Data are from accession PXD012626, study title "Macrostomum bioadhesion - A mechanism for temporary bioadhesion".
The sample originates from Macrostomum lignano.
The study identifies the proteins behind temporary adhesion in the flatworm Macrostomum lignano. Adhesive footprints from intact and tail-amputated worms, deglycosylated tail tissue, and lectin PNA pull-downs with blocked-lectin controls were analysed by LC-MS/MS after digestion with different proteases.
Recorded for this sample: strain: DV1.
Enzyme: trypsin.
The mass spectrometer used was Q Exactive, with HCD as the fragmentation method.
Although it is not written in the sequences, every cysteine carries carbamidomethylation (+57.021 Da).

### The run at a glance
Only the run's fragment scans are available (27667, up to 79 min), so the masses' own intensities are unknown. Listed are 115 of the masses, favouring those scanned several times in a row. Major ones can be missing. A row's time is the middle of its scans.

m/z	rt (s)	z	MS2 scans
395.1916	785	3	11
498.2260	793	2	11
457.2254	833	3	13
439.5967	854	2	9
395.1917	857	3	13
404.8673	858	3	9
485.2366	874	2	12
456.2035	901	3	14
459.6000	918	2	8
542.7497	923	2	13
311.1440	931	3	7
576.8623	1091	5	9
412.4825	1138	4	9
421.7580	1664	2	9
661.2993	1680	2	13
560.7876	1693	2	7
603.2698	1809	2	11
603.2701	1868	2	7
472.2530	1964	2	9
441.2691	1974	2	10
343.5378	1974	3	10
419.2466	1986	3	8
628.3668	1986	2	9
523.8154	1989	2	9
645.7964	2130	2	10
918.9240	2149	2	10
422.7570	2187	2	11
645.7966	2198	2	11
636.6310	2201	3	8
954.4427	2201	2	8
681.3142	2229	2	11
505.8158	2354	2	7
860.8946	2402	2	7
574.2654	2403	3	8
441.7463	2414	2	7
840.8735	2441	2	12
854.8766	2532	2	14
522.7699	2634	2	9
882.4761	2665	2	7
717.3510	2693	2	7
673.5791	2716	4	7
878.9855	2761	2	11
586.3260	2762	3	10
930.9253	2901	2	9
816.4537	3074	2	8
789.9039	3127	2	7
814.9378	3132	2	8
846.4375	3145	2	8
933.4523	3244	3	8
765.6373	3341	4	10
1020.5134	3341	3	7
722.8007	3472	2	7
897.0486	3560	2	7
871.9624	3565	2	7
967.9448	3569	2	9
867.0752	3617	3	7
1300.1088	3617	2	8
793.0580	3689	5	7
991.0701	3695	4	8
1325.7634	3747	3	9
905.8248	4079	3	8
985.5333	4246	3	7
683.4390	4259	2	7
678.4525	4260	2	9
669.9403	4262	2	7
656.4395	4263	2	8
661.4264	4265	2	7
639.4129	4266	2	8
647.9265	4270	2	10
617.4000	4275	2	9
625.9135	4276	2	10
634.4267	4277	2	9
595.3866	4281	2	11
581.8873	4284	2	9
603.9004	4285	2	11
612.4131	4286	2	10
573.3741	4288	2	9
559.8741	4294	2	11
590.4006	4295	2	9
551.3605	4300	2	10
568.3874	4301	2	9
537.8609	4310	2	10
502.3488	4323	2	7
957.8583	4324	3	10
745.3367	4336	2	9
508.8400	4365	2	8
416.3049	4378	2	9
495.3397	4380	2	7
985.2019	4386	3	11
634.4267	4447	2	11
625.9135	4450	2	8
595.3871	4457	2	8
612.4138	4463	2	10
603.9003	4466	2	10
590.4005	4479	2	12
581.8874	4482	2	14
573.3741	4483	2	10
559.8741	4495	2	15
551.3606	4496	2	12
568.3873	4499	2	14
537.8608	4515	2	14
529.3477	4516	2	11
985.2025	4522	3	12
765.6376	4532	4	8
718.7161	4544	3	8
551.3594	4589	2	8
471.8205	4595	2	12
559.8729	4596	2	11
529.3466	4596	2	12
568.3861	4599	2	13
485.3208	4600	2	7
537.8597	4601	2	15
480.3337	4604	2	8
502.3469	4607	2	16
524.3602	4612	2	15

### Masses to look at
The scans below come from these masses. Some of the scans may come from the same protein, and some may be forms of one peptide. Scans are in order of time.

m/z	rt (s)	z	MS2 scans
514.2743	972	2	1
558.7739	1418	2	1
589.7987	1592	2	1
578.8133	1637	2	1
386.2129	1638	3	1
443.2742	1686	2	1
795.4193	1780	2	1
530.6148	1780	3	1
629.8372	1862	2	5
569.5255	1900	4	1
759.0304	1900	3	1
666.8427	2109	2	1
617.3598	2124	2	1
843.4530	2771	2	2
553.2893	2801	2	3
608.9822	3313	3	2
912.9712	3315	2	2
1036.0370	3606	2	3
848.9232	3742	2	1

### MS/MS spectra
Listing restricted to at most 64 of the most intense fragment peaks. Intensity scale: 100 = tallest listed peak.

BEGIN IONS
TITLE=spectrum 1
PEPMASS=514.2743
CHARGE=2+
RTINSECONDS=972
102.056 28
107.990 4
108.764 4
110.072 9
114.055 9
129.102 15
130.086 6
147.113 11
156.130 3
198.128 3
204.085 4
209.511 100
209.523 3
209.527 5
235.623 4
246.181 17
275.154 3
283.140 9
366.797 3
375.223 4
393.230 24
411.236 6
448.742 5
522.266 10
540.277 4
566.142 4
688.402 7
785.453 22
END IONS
What it could be:
* [Acetyl]-AEPGQKEVK (0.99)
Marked peaks: 147.113: y1; 246.181: y2; 375.223: y3; 688.402: y6; 785.453: y7; 393.230: y7^2; 114.055: b1; 129.102: y1-H2O; 130.086: y1-NH3; 448.742: y8-H2O^2; 283.140: int(PGQ); 411.236: int(PGQK); 540.277: int(PGQKE); 102.056: immonium E

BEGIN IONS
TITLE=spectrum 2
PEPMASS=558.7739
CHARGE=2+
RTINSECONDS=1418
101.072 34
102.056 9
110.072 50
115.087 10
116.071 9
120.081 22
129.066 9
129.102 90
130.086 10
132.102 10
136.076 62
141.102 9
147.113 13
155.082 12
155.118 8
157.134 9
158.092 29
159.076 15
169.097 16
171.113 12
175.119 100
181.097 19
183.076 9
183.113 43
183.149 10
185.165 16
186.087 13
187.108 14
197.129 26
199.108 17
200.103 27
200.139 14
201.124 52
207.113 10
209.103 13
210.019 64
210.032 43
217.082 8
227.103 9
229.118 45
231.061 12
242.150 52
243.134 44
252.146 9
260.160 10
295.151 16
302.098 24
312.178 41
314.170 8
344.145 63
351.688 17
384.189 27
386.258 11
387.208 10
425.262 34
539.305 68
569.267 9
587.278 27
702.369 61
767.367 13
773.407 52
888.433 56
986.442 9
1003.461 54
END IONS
What it could be:
* LDDAYNLHR (0.99)
Marked peaks: 175.119: y1; 312.178: y2; 425.262: y3; 539.305: y4; 702.369: y5; 351.688: y5^2; 773.407: y6; 387.208: y6^2; 888.433: y7; 1003.461: y8; 229.118: b2; 344.145: b3; 158.092: y1-NH3; 295.151: y2-NH3; 986.442: y8-NH3; 201.124: a2; 231.061: int(DD); 302.098: int(DDA); 110.072: immonium H; 136.076: immonium Y

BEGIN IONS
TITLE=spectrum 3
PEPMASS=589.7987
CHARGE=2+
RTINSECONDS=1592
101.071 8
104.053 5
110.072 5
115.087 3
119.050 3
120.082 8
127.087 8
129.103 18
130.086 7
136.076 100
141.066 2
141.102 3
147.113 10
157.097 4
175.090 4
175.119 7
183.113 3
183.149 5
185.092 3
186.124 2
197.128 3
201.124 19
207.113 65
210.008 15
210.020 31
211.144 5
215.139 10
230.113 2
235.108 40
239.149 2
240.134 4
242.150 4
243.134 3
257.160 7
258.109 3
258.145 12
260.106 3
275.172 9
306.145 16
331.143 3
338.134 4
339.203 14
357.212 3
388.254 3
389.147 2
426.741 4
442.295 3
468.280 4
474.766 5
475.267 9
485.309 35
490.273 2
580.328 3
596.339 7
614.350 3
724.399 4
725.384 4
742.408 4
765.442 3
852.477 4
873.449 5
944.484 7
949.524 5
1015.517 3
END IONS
What it could be:
* YAAMQEPLQK (0.99)
Marked peaks: 147.113: y1; 275.172: y2; 388.254: y3; 485.309: y4; 614.350: y5; 742.408: y6; 873.449: y7; 944.484: y8; 1015.517: y9; 235.108: b2; 306.145: b3; 129.103: y1-H2O; 130.086: y1-NH3; 257.160: y2-H2O; 258.145: y2-NH3; 468.280: y4-NH3; 596.339: y5-H2O; 724.399: y6-H2O; 725.384: y6-NH3; 207.113: a2; 183.149: int(PL-CO); 211.144: int(PL); 230.113: int(QE-CO); 242.150: int(LQ); 258.109: int(QE); 260.106: int(MQ); 331.143: int(AMQ); 339.203: int(PLQ); 389.147: int(MQE); 101.071: immonium Q; 104.053: immonium M; 136.076: immonium Y

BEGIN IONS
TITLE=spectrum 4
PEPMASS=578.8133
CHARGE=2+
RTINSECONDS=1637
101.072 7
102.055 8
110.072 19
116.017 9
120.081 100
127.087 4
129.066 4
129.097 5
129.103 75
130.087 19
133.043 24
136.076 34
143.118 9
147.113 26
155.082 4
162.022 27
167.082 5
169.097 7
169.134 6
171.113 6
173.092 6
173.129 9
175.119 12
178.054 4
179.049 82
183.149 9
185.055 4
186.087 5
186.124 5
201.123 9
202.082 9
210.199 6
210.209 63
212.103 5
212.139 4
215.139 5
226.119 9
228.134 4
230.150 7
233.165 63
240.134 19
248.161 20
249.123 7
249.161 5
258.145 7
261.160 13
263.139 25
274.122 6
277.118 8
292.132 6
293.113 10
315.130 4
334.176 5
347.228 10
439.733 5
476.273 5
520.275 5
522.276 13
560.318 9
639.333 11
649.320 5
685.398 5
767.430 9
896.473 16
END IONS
What it could be:
* LFEKYEVTK (0.99)
Marked peaks: 147.113: y1; 248.161: y2; 347.228: y3; 476.273: y4; 639.333: y5; 767.430: y6; 896.473: y7; 522.276: y8^2; 261.160: b2; 129.103: y1-H2O; 130.087: y1-NH3; 230.150: y2-H2O; 439.733: y7-H2O^2; 233.165: a2; 520.275: int(KYEV); 102.055: immonium E; 120.081: immonium F; 136.076: immonium Y

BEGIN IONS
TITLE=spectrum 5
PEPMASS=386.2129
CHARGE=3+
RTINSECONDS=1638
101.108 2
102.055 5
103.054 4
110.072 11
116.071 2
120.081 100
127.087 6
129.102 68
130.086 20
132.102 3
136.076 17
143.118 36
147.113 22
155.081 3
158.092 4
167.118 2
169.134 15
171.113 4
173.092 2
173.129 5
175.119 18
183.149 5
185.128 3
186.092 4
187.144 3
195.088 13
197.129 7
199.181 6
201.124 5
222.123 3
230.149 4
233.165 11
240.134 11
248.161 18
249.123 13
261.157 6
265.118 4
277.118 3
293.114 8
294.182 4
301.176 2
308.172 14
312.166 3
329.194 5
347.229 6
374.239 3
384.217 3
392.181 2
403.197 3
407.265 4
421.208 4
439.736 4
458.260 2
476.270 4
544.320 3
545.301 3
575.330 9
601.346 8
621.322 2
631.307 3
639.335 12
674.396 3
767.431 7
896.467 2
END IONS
The same neutral mass as scan 4, at another charge and at about the same time. Shared peaks include scan 4's b2, y1, y2, y3, y4, y5, y6 and y7.
What it could be:
* LFEKYEVTK (0.99)
Marked peaks: 147.113: y1; 248.161: y2; 347.229: y3; 476.270: y4; 639.335: y5; 767.431: y6; 384.217: y6^2; 896.467: y7; 261.157: b2; 129.102: y1-H2O; 130.086: y1-NH3; 230.149: y2-H2O; 116.071: y2-NH3^2; 458.260: y4-H2O; 621.322: y5-H2O; 439.736: y7-H2O^2; 233.165: a2; 173.129: int(VT-CO); 201.124: int(VT); 249.123: int(FE-CO); 265.118: int(YE-CO); 277.118: int(FE); 293.114: int(YE); 392.181: int(YEV); 403.197: int(EKY-H2O); 421.208: int(EKY); 101.108: immonium K; 102.055: immonium E; 120.081: immonium F; 136.076: immonium Y

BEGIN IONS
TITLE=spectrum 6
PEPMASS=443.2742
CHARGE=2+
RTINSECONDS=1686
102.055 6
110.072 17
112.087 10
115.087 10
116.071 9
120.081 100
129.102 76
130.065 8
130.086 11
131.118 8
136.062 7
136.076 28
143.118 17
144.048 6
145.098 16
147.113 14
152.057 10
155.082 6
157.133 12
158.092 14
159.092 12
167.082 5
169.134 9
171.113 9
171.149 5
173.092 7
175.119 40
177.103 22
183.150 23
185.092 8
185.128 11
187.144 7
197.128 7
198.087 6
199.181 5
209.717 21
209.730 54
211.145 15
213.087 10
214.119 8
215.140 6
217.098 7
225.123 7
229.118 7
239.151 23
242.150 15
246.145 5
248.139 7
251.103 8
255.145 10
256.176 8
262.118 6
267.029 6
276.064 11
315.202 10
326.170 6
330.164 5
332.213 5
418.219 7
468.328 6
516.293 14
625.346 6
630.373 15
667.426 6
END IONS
What it could be:
* VRVIWGR (0.70)
* another sequence or form (0.30)
Marked peaks: 175.119: y1; 418.219: y3; 630.373: y5; 256.176: b2; 468.328: b4; 158.092: y1-NH3; 239.151: b2-NH3; 112.087: immonium R-NH3; 159.092: immonium W

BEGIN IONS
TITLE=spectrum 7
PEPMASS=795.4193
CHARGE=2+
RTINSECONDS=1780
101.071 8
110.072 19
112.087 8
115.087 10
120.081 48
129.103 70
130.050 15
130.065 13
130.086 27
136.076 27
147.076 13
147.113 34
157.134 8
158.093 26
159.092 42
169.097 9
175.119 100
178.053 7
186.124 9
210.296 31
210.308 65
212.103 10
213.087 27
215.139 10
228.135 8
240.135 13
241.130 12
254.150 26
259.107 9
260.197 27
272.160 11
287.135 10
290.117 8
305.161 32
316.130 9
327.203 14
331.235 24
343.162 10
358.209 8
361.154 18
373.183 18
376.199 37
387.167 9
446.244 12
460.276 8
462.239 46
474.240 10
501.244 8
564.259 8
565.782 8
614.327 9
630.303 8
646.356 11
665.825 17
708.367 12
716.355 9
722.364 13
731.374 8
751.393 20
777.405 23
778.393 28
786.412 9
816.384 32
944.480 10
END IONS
What it could be:
* TRDQLSDKWEALK (0.99)
Marked peaks: 147.113: y1; 260.197: y2; 331.235: y3; 460.276: y4; 646.356: y5; 373.183: b3; 501.244: b4; 614.327: b5; 816.384: b7; 944.480: b8; 565.782: b9^2; 630.303: b10^2; 665.825: b11^2; 722.364: b12^2; 129.103: y1-H2O; 130.086: y1-NH3; 241.130: b2-NH3; 786.412: prec-H2O^2; 387.167: int(WEA); 101.071: immonium Q; 112.087: immonium R-NH3; 159.092: immonium W

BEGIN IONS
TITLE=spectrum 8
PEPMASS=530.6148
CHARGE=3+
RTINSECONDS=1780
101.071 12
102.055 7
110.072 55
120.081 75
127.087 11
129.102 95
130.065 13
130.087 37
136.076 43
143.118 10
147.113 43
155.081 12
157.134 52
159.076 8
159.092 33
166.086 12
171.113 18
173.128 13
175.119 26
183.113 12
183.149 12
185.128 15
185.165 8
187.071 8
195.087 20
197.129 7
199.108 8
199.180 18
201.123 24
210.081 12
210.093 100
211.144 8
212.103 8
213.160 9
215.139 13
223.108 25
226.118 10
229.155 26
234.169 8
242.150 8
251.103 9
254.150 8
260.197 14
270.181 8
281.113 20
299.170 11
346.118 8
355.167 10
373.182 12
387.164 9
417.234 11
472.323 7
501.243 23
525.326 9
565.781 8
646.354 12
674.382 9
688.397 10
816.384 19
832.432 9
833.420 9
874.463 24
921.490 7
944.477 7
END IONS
Same neutral mass as scan 7, at another charge and at about the same time. Shared peaks include scan 7's b3, b4, b7, b8, b9^2, y1, y2 and y5.
What it could be:
* TRDQLSDKWEALK (0.99)
Marked peaks: 147.113: y1; 260.197: y2; 646.354: y5; 373.182: b3; 501.243: b4; 816.384: b7; 944.477: b8; 565.781: b9^2; 129.102: y1-H2O; 130.087: y1-NH3; 101.071: immonium Q; 102.055: immonium E; 159.092: immonium W

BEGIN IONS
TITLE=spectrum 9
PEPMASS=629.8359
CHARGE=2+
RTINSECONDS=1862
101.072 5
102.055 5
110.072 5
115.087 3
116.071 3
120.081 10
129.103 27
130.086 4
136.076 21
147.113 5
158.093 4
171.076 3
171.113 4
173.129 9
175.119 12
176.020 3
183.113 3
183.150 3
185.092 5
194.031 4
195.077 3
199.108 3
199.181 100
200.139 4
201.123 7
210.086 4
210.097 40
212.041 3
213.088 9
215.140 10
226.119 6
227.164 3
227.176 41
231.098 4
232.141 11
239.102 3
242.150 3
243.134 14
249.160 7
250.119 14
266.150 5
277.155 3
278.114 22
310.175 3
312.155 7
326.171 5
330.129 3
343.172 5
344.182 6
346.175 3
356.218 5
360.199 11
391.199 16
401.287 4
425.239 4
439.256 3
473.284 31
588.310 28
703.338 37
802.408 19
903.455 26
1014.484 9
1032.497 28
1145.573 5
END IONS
What it could be:
* ILETVDDIQGR (0.99)
Marked peaks: 175.119: y1; 232.141: y2; 360.199: y3; 473.284: y4; 588.310: y5; 703.338: y6; 802.408: y7; 903.455: y8; 1032.497: y9; 1145.573: y10; 227.176: b2; 356.218: b3; 158.093: y1-NH3; 343.172: y3-NH3; 1014.484: y9-H2O; 439.256: b4-H2O; 199.181: a2; 173.129: int(TV-CO); 183.113: int(TV-H2O); 201.123: int(TV); 213.088: int(ET-H2O); 215.140: int(LE-CO); 231.098: int(ET); 242.150: int(IQ); 243.134: int(LE); 326.171: int(LET-H2O); 330.129: int(VDD); 344.182: int(LET); 101.072: immonium Q; 102.055: immonium E

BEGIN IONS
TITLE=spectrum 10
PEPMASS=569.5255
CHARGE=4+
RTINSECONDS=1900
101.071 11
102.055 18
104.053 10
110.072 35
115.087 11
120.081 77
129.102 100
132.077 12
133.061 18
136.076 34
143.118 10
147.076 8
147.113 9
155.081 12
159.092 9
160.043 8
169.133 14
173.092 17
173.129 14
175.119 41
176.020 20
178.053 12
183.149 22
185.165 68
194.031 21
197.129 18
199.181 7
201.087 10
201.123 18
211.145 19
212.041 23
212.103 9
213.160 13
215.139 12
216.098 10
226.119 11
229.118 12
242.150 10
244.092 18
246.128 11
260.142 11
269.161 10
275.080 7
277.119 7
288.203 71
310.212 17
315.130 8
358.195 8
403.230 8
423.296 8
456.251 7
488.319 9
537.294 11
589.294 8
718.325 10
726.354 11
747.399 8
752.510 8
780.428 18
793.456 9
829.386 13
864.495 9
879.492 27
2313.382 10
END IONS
What it could be:
* LVEAADQLSDKYTDHADDLR (0.90)
Marked peaks: 175.119: y1; 288.203: y2; 403.230: y3; 589.294: y5; 726.354: y6; 718.325: y12^2; 213.160: b2; 185.165: a2; 315.130: int(ADQ); 101.071: immonium Q; 102.055: immonium E; 110.072: immonium H; 136.076: immonium Y

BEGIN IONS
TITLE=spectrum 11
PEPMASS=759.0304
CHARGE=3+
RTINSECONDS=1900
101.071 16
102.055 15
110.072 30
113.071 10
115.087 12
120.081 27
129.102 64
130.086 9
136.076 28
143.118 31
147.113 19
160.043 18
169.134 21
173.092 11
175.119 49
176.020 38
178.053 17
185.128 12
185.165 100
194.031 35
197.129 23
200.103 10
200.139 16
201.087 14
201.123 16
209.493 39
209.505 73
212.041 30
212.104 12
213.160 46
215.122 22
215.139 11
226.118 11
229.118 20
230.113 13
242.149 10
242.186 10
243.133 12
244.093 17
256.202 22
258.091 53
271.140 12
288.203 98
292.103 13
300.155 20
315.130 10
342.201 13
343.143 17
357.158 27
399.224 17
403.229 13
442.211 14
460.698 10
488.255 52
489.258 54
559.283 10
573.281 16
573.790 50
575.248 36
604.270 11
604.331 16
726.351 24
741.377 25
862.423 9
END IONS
The same neutral mass as scan 10, at another charge and at about the same time. Recurring here: that scan's b2, y1, y2, y3 and y6.
What it could be:
* LVEAADQLSDKYTDHADDLR (0.90)
Marked peaks: 175.119: y1; 288.203: y2; 403.229: y3; 726.351: y6; 213.160: b2; 342.201: b3; 185.165: a2; 300.155: int(VEA); 315.130: int(ADQ); 101.071: immonium Q; 102.055: immonium E; 110.072: immonium H; 136.076: immonium Y

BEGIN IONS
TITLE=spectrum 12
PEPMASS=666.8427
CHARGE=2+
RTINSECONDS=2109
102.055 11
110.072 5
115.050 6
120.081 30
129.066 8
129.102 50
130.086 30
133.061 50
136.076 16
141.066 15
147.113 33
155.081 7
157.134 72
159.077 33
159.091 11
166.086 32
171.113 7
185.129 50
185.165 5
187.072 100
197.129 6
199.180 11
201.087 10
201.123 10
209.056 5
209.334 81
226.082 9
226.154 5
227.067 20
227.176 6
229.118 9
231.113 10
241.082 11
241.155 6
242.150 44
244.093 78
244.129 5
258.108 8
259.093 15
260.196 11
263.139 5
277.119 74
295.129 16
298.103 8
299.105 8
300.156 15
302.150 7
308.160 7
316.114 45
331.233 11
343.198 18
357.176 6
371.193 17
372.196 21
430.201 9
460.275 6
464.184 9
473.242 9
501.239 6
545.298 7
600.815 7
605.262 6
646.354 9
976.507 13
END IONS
Relative to scan 8, this peptide measures about 257.15 Da lighter. Recurring here: that scan's y1, y2 and y5. Moved by the same mass: that scan's b4 to 244.093 (b2 here).
What it could be:
* DQLSDKWEALK (0.99)
Marked peaks: 147.113: y1; 260.196: y2; 331.233: y3; 460.275: y4; 646.354: y5; 976.507: y8; 545.298: y9^2; 244.093: b2; 357.176: b3; 129.102: y1-H2O; 130.086: y1-NH3; 600.815: y10-NH3^2; 226.082: b2-H2O; 227.067: b2-NH3; 102.055: immonium E; 159.091: immonium W

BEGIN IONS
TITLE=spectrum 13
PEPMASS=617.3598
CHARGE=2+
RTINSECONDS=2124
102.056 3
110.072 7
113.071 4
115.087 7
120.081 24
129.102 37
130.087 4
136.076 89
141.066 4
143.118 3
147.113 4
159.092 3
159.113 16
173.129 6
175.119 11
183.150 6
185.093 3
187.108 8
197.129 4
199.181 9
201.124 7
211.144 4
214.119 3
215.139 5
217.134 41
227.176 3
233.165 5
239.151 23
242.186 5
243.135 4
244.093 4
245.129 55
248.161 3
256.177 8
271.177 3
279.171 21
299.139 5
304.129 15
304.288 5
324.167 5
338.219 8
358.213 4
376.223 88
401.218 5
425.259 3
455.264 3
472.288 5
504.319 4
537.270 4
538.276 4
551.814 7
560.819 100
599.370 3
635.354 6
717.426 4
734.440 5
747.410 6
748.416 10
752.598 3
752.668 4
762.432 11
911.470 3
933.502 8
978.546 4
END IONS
What it could be:
* VRVMLYPSRI (0.70)
* another sequence or form (0.30)
Marked peaks: 472.288: y4; 635.354: y5; 978.546: y8; 256.177: b2; 599.370: b5; 762.432: b6; 551.814: b9^2; 271.177: y2-NH3; 358.213: y3-NH3; 455.264: y4-NH3; 239.151: b2-NH3; 338.219: b3-NH3; 734.440: a6; 136.076: immonium Y

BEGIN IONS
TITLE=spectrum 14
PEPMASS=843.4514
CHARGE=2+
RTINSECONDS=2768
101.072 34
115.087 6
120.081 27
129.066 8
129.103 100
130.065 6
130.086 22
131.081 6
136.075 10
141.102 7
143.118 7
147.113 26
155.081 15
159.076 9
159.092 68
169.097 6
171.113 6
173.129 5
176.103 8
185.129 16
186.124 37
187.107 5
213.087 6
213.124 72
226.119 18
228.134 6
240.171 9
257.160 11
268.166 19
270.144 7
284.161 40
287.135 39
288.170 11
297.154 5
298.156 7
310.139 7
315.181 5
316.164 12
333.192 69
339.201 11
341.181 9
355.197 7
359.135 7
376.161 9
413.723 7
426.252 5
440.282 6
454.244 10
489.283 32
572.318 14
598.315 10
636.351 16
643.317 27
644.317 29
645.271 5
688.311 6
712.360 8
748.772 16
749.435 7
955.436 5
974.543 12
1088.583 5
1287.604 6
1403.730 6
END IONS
What it could be:
* [Acetyl]-AVAGKENPQLFGVWK (0.99)
Marked peaks: 147.113: y1; 333.192: y2; 489.283: y4; 636.351: y5; 749.435: y6; 974.543: y8; 1088.583: y9; 213.124: b2; 284.161: b3; 341.181: b4; 598.315: b6; 712.360: b7; 129.103: y1-H2O; 130.086: y1-NH3; 315.181: y2-H2O; 316.164: y2-NH3; 185.129: a2; 129.066: int(AG); 143.118: int(VA-CO); 171.113: int(VA); 186.124: int(GK); 226.119: int(PQ); 228.134: int(VAG); 257.160: int(AGK); 339.201: int(PQL); 101.072: immonium Q; 120.081: immonium F; 159.092: immonium W

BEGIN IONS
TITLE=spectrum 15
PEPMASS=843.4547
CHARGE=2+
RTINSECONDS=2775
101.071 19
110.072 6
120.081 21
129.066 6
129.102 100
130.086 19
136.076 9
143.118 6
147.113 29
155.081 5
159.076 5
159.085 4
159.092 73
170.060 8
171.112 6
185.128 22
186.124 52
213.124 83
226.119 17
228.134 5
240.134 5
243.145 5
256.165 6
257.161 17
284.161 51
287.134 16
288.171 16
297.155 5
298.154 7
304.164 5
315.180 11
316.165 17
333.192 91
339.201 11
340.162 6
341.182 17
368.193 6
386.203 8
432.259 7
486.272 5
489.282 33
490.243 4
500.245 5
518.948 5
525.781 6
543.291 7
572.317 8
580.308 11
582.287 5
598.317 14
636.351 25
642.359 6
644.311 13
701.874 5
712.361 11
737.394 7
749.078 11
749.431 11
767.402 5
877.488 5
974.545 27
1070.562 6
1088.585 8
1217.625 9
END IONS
The same precursor as scan 14 and at about the same time. Shared peaks include scan 14's b7, y1, y2, y4, y5, y6, y8 and y9.
What it could be:
* [Acetyl]-AVAGKENPQLFGVWK (0.99)
Marked peaks: 147.113: y1; 333.192: y2; 432.259: y3; 489.282: y4; 636.351: y5; 749.431: y6; 877.488: y7; 974.545: y8; 1088.585: y9; 1217.625: y10; 701.874: y12^2; 737.394: y13^2; 213.124: b2; 284.161: b3; 341.182: b4; 598.317: b6; 712.361: b7; 525.781: b10^2; 129.102: y1-H2O; 130.086: y1-NH3; 315.180: y2-H2O; 316.165: y2-NH3; 580.308: b6-H2O; 185.128: a2; 256.165: a3; 129.066: int(AG); 143.118: int(VA-CO); 171.112: int(VA); 186.124: int(GK); 226.119: int(PQ); 228.134: int(VAG); 257.161: int(AGK); 304.164: int(FGV); 339.201: int(PQL); 340.162: int(NPQ); 386.203: int(AGKE); 486.272: int(PQLF); 490.243: int(FGVW); 543.291: int(PQLFG); 642.359: int(PQLFGV); 101.071: immonium Q; 120.081: immonium F; 159.092: immonium W

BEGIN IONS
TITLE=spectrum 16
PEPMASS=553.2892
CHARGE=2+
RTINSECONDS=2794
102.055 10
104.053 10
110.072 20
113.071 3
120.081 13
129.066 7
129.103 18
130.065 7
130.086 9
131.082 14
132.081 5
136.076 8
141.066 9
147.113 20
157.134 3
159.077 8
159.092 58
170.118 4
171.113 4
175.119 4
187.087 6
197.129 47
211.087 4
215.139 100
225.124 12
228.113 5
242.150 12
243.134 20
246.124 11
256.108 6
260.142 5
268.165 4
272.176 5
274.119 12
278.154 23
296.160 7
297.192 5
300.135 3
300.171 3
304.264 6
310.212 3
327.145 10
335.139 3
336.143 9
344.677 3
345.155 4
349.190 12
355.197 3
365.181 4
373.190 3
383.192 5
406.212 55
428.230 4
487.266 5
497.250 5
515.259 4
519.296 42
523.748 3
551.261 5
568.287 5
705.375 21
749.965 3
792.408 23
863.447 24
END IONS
What it could be:
* ELASWLGAMK (0.99)
Marked peaks: 147.113: y1; 278.154: y2; 349.190: y3; 406.212: y4; 519.296: y5; 705.375: y6; 792.408: y7; 863.447: y8; 243.134: b2; 129.103: y1-H2O; 130.086: y1-NH3; 260.142: y2-H2O; 344.677: y6-NH3^2; 225.124: b2-H2O; 296.160: b3-H2O; 383.192: b4-H2O; 102.055: a1; 215.139: a2; 129.066: int(GA); 131.082: int(AS-CO); 141.066: int(AS-H2O); 159.077: int(AS); 171.113: int(LG); 242.150: int(LGA); 246.124: int(SW-CO); 256.108: int(SW-H2O); 272.176: int(WL-CO); 274.119: int(SW); 300.171: int(WL); 327.145: int(ASW-H2O); 345.155: int(ASW); 373.190: int(LGAM); 428.230: int(WLGA); 104.053: immonium M; 159.092: immonium W

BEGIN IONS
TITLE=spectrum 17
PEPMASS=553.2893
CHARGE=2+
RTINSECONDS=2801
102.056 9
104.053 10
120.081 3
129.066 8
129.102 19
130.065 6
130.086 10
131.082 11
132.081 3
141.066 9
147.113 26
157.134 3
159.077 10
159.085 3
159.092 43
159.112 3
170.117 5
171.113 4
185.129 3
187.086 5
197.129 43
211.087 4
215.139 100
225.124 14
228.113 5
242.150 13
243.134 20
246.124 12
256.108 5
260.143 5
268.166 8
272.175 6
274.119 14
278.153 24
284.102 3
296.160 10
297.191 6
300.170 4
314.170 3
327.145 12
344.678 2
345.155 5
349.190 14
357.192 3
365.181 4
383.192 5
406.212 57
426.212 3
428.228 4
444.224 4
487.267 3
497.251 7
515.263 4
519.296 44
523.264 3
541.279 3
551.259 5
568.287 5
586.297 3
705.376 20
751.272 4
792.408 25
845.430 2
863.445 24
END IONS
The same precursor as scan 16 and at about the same time. The peaks in common include that scan's y1, y2, y3, y4, y5, y6, y7 and y8.
What it could be:
* ELASWLGAMK (0.99)
Marked peaks: 147.113: y1; 278.153: y2; 349.190: y3; 406.212: y4; 519.296: y5; 705.376: y6; 792.408: y7; 863.445: y8; 243.134: b2; 314.170: b3; 129.102: y1-H2O; 130.086: y1-NH3; 260.143: y2-H2O; 344.678: y6-NH3^2; 845.430: y8-H2O; 225.124: b2-H2O; 296.160: b3-H2O; 383.192: b4-H2O; 102.056: a1; 215.139: a2; 129.066: int(GA); 131.082: int(AS-CO); 141.066: int(AS-H2O); 157.134: int(LA-CO); 159.077: int(AS); 171.113: int(LG); 185.129: int(LA); 242.150: int(LGA); 246.124: int(SW-CO); 256.108: int(SW-H2O); 272.175: int(WL-CO); 274.119: int(SW); 300.170: int(WL); 327.145: int(ASW-H2O); 345.155: int(ASW); 357.192: int(WLG); 428.228: int(WLGA); 444.224: int(SWLG); 104.053: immonium M; 159.092: immonium W

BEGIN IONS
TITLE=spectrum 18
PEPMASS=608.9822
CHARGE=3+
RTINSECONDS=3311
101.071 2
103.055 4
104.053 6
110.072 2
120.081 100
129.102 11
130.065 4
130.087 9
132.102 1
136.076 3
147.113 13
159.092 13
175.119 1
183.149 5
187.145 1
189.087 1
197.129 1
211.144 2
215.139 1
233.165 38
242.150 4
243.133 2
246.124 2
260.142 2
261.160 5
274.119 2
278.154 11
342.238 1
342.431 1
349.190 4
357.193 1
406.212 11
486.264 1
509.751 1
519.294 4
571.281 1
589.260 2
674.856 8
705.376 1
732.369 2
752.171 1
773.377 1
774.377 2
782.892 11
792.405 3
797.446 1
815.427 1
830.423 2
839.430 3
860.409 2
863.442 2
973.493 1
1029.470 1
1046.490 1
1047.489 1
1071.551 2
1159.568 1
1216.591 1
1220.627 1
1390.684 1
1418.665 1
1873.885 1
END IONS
Against scan 17, the neutral mass is about 719.36 Da heavier. The peaks in common include that scan's y1, y2, y3, y4, y5, y6, y7 and y8.
What it could be:
* FLTDSRELASWLGAMK (0.99)
Marked peaks: 147.113: y1; 278.154: y2; 349.190: y3; 406.212: y4; 519.294: y5; 705.376: y6; 792.405: y7; 863.442: y8; 674.856: y12^2; 732.369: y13^2; 782.892: y14^2; 839.430: y15^2; 261.160: b2; 129.102: y1-H2O; 130.087: y1-NH3; 260.142: y2-H2O; 774.377: y14-NH3^2; 830.423: y15-H2O^2; 233.165: a2; 187.145: int(LT-CO); 197.129: int(LT-H2O); 215.139: int(LT); 242.150: int(LGA); 243.133: int(EL); 246.124: int(SW-CO); 274.119: int(SW); 357.193: int(WLG); 486.264: int(SREL); 104.053: immonium M; 120.081: immonium F; 159.092: immonium W

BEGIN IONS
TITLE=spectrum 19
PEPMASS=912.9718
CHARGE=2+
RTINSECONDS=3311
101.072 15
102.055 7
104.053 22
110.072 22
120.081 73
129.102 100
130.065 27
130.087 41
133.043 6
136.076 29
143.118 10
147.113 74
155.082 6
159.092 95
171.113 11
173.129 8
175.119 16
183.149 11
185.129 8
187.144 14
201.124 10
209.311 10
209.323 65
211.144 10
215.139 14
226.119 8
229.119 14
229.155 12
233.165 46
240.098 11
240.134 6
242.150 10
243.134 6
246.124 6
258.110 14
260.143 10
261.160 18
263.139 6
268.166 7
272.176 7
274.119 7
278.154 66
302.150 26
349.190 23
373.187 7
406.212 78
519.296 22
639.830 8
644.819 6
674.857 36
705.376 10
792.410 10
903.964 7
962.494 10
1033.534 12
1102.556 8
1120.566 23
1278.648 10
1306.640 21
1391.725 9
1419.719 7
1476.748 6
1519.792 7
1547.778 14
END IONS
Same neutral mass as scan 18, in a different charge state and at about the same time. Recurring here: that scan's y1, y2, y3, y4, y5, y6, y7 and y12^2.
What it could be:
* FLTDSRELASWLGAMK (0.99)
Marked peaks: 147.113: y1; 278.154: y2; 349.190: y3; 406.212: y4; 519.296: y5; 705.376: y6; 792.410: y7; 674.857: y12^2; 261.160: b2; 962.494: b8; 1033.534: b9; 1120.566: b10; 1306.640: b11; 1419.719: b12; 1476.748: b13; 1547.778: b14; 129.102: y1-H2O; 130.087: y1-NH3; 260.143: y2-H2O; 1102.556: b10-H2O; 644.819: b11-H2O^2; 233.165: a2; 1278.648: a11; 1391.725: a12; 1519.792: a14; 903.964: prec-H2O^2; 143.118: int(LG-CO); 171.113: int(LG); 185.129: int(LA); 187.144: int(LT-CO); 215.139: int(LT); 242.150: int(LGA); 243.134: int(EL); 246.124: int(SW-CO); 274.119: int(SW); 102.055: immonium E; 104.053: immonium M; 120.081: immonium F; 159.092: immonium W

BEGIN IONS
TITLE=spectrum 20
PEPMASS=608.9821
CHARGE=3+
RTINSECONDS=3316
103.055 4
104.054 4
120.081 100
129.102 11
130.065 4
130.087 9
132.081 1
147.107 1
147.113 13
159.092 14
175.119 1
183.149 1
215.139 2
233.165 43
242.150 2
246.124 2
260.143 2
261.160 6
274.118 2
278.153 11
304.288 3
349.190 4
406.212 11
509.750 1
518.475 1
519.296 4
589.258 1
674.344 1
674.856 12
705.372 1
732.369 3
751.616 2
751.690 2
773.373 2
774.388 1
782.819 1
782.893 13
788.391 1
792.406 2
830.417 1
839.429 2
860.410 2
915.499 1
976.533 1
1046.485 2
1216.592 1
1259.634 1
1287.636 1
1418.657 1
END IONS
Same precursor as scan 18 and at about the same time. The peaks in common include scan 18's y4, y5, y6, y7, y12^2, y13^2, y14^2 and y15^2.
What it could be:
* FLTDSRELASWLGAMK (0.99)
Marked peaks: 147.113: y1; 278.153: y2; 349.190: y3; 406.212: y4; 519.296: y5; 705.372: y6; 792.406: y7; 976.533: y9; 674.856: y12^2; 732.369: y13^2; 782.893: y14^2; 839.429: y15^2; 261.160: b2; 129.102: y1-H2O; 130.087: y1-NH3; 260.143: y2-H2O; 233.165: a2; 215.139: int(LT); 242.150: int(LGA); 246.124: int(SW-CO); 274.118: int(SW); 104.054: immonium M; 120.081: immonium F; 159.092: immonium W

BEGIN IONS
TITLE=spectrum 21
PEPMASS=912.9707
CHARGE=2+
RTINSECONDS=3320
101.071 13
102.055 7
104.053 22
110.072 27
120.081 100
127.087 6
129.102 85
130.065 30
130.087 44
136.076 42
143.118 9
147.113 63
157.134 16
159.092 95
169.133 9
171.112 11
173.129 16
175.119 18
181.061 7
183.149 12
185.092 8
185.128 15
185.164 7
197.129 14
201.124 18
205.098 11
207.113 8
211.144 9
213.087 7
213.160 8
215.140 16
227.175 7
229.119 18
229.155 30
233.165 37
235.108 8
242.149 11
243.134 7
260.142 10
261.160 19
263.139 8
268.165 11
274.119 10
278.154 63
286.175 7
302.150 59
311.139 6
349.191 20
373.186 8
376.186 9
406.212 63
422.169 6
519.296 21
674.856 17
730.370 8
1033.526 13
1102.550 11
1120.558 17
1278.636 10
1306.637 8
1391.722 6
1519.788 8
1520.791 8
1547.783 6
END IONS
The same neutral mass as scan 18, in a different charge state and at about the same time. Recurring here: that scan's b2, y1, y2, y3, y4, y5 and y12^2.
What it could be:
* FLTDSRELASWLGAMK (0.98)
Marked peaks: 147.113: y1; 278.154: y2; 349.191: y3; 406.212: y4; 519.296: y5; 674.856: y12^2; 261.160: b2; 1033.526: b9; 1120.558: b10; 1306.637: b11; 1547.783: b14; 129.102: y1-H2O; 130.087: y1-NH3; 260.142: y2-H2O; 1102.550: b10-H2O; 730.370: b13-NH3^2; 233.165: a2; 1519.788: a14; 143.118: int(LG-CO); 157.134: int(LA-CO); 171.112: int(LG); 185.128: int(LA); 197.129: int(LT-H2O); 215.140: int(LT); 242.149: int(LGA); 243.134: int(EL); 274.119: int(SW); 373.186: int(SRE); 102.055: immonium E; 104.053: immonium M; 120.081: immonium F; 159.092: immonium W; 1520.791: a14+i

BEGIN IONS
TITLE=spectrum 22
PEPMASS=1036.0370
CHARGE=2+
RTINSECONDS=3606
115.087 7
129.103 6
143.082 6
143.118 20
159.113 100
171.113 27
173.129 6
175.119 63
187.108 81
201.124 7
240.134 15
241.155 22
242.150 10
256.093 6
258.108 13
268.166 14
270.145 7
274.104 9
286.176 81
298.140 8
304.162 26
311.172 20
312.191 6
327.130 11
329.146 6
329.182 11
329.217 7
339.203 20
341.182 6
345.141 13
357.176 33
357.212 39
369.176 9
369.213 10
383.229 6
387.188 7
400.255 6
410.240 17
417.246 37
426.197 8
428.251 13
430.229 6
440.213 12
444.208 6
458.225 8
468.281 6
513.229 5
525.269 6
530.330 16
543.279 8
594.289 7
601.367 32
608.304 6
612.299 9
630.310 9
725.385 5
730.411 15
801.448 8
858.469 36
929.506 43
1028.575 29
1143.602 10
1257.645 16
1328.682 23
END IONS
What it could be:
* SVVAADSLANDVAGAEALLER (0.99)
Marked peaks: 175.119: y1; 304.162: y2; 417.246: y3; 530.330: y4; 601.367: y5; 730.411: y6; 801.448: y7; 858.469: y8; 929.506: y9; 1028.575: y10; 1143.602: y11; 1257.645: y12; 1328.682: y13; 187.108: b2; 286.176: b3; 357.212: b4; 428.251: b5; 543.279: b6; 630.310: b7; 268.166: b3-H2O; 339.203: b4-H2O; 410.240: b5-H2O; 525.269: b6-H2O; 612.299: b7-H2O; 725.385: b8-H2O; 159.113: a2; 329.217: a4; 400.255: a5; 115.087: int(AA-CO); 143.082: int(AA); 143.118: int(VA-CO); 171.113: int(VA); 173.129: int(SL-CO); 201.124: int(SL); 242.150: int(VAA); 256.093: int(ADS-H2O); 258.108: int(AAD); 274.104: int(ADS); 329.146: int(NDV); 345.141: int(AADS); 357.176: int(VAAD); 387.188: int(ADSL)

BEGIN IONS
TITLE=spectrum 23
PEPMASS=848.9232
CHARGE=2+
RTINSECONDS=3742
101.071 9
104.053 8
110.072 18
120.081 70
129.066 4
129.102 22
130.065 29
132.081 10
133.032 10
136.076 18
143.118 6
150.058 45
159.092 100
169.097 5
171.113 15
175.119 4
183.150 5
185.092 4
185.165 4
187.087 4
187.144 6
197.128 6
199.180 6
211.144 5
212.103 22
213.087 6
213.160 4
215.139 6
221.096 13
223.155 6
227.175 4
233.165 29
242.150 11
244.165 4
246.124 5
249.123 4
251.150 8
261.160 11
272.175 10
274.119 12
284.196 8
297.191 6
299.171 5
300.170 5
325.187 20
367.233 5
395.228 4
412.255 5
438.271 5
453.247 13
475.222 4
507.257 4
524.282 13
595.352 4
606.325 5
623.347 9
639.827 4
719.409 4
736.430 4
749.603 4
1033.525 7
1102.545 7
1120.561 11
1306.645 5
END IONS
Relative to scan 20, the neutral mass is about 128.09 Da lighter. The peaks in common include that scan's b2. Moved by the same mass: that scan's y2 to 150.058 (y1 here), y3 to 221.096 (y2 here).
What it could be:
* FLTDSRELASWLGAM (0.65)
* another sequence or form (0.35)
Marked peaks: 150.058: y1; 221.096: y2; 261.160: b2; 1033.525: b9; 1120.561: b10; 1306.645: b11; 1102.545: b10-H2O; 233.165: a2; 101.071: int(GA-CO); 129.066: int(GA); 143.118: int(LG-CO); 171.113: int(LG); 187.144: int(LT-CO); 197.128: int(LT-H2O); 215.139: int(LT); 242.150: int(LGA); 246.124: int(SW-CO); 272.175: int(WL-CO); 274.119: int(SW); 300.170: int(WL); 104.053: immonium M; 120.081: immonium F; 159.092: immonium W

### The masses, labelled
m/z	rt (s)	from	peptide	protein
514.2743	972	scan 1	[Acetyl]-AEPGQKEVK	SH3 domain-containing protein (A0A267GU25)
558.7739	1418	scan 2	LDDAYNLHR	SH3 domain-containing protein (A0A267GU25)
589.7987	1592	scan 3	YAAMQEPLQK	a variant or close relative of SH3 domain-containing protein (A0A267GU25)
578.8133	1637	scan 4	LFEKYEVTK	SH3 domain-containing protein (A0A267GU25)
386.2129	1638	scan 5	LFEKYEVTK	SH3 domain-containing protein (A0A267GU25)
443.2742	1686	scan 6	VRVIWGR (uncertain)	Large ribosomal subunit protein eL33 (A0A267EE04), if the peptide is right
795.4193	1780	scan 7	TRDQLSDKWEALK	SH3 domain-containing protein (A0A267GU25)
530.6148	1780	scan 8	TRDQLSDKWEALK	SH3 domain-containing protein (A0A267GU25)
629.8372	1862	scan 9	ILETVDDIQGR	SH3 domain-containing protein (A0A267GU25)
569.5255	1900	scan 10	LVEAADQLSDKYTDHADDLR	SH3 domain-containing protein (A0A267GU25)
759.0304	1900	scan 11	LVEAADQLSDKYTDHADDLR	SH3 domain-containing protein (A0A267GU25)
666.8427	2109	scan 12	DQLSDKWEALK	SH3 domain-containing protein (A0A267GU25)
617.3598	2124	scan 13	VRVMLYPSRI (uncertain)	Large ribosomal subunit protein eL33 (A0A267EE04), if the peptide is right
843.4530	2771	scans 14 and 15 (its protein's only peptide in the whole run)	[Acetyl]-AVAGKENPQLFGVWK	Uncharacterized protein (A0A267FPA1) (rests on one peptide)
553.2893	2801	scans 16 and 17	ELASWLGAMK	SH3 domain-containing protein (A0A267GU25)
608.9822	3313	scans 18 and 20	FLTDSRELASWLGAMK	SH3 domain-containing protein (A0A267GU25)
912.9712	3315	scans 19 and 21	FLTDSRELASWLGAMK	SH3 domain-containing protein (A0A267GU25)
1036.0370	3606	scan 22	SVVAADSLANDVAGAEALLER	SH3 domain-containing protein (A0A267GU25)
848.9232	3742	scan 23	FLTDSRELASWLGAM (uncertain)	SH3 domain-containing protein (A0A267GU25), if the peptide is right

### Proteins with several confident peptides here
- Scans 1, 2, 3, 4, 5, 7, 8, 9, 10, 11, 12, 16, 17, 18, 19, 20, 21 and 22: 11 peptides of SH3 domain-containing protein (BOX15_Mlig018154g1, A0A267GU25) or of its close relatives. Scan 23 may belong here too.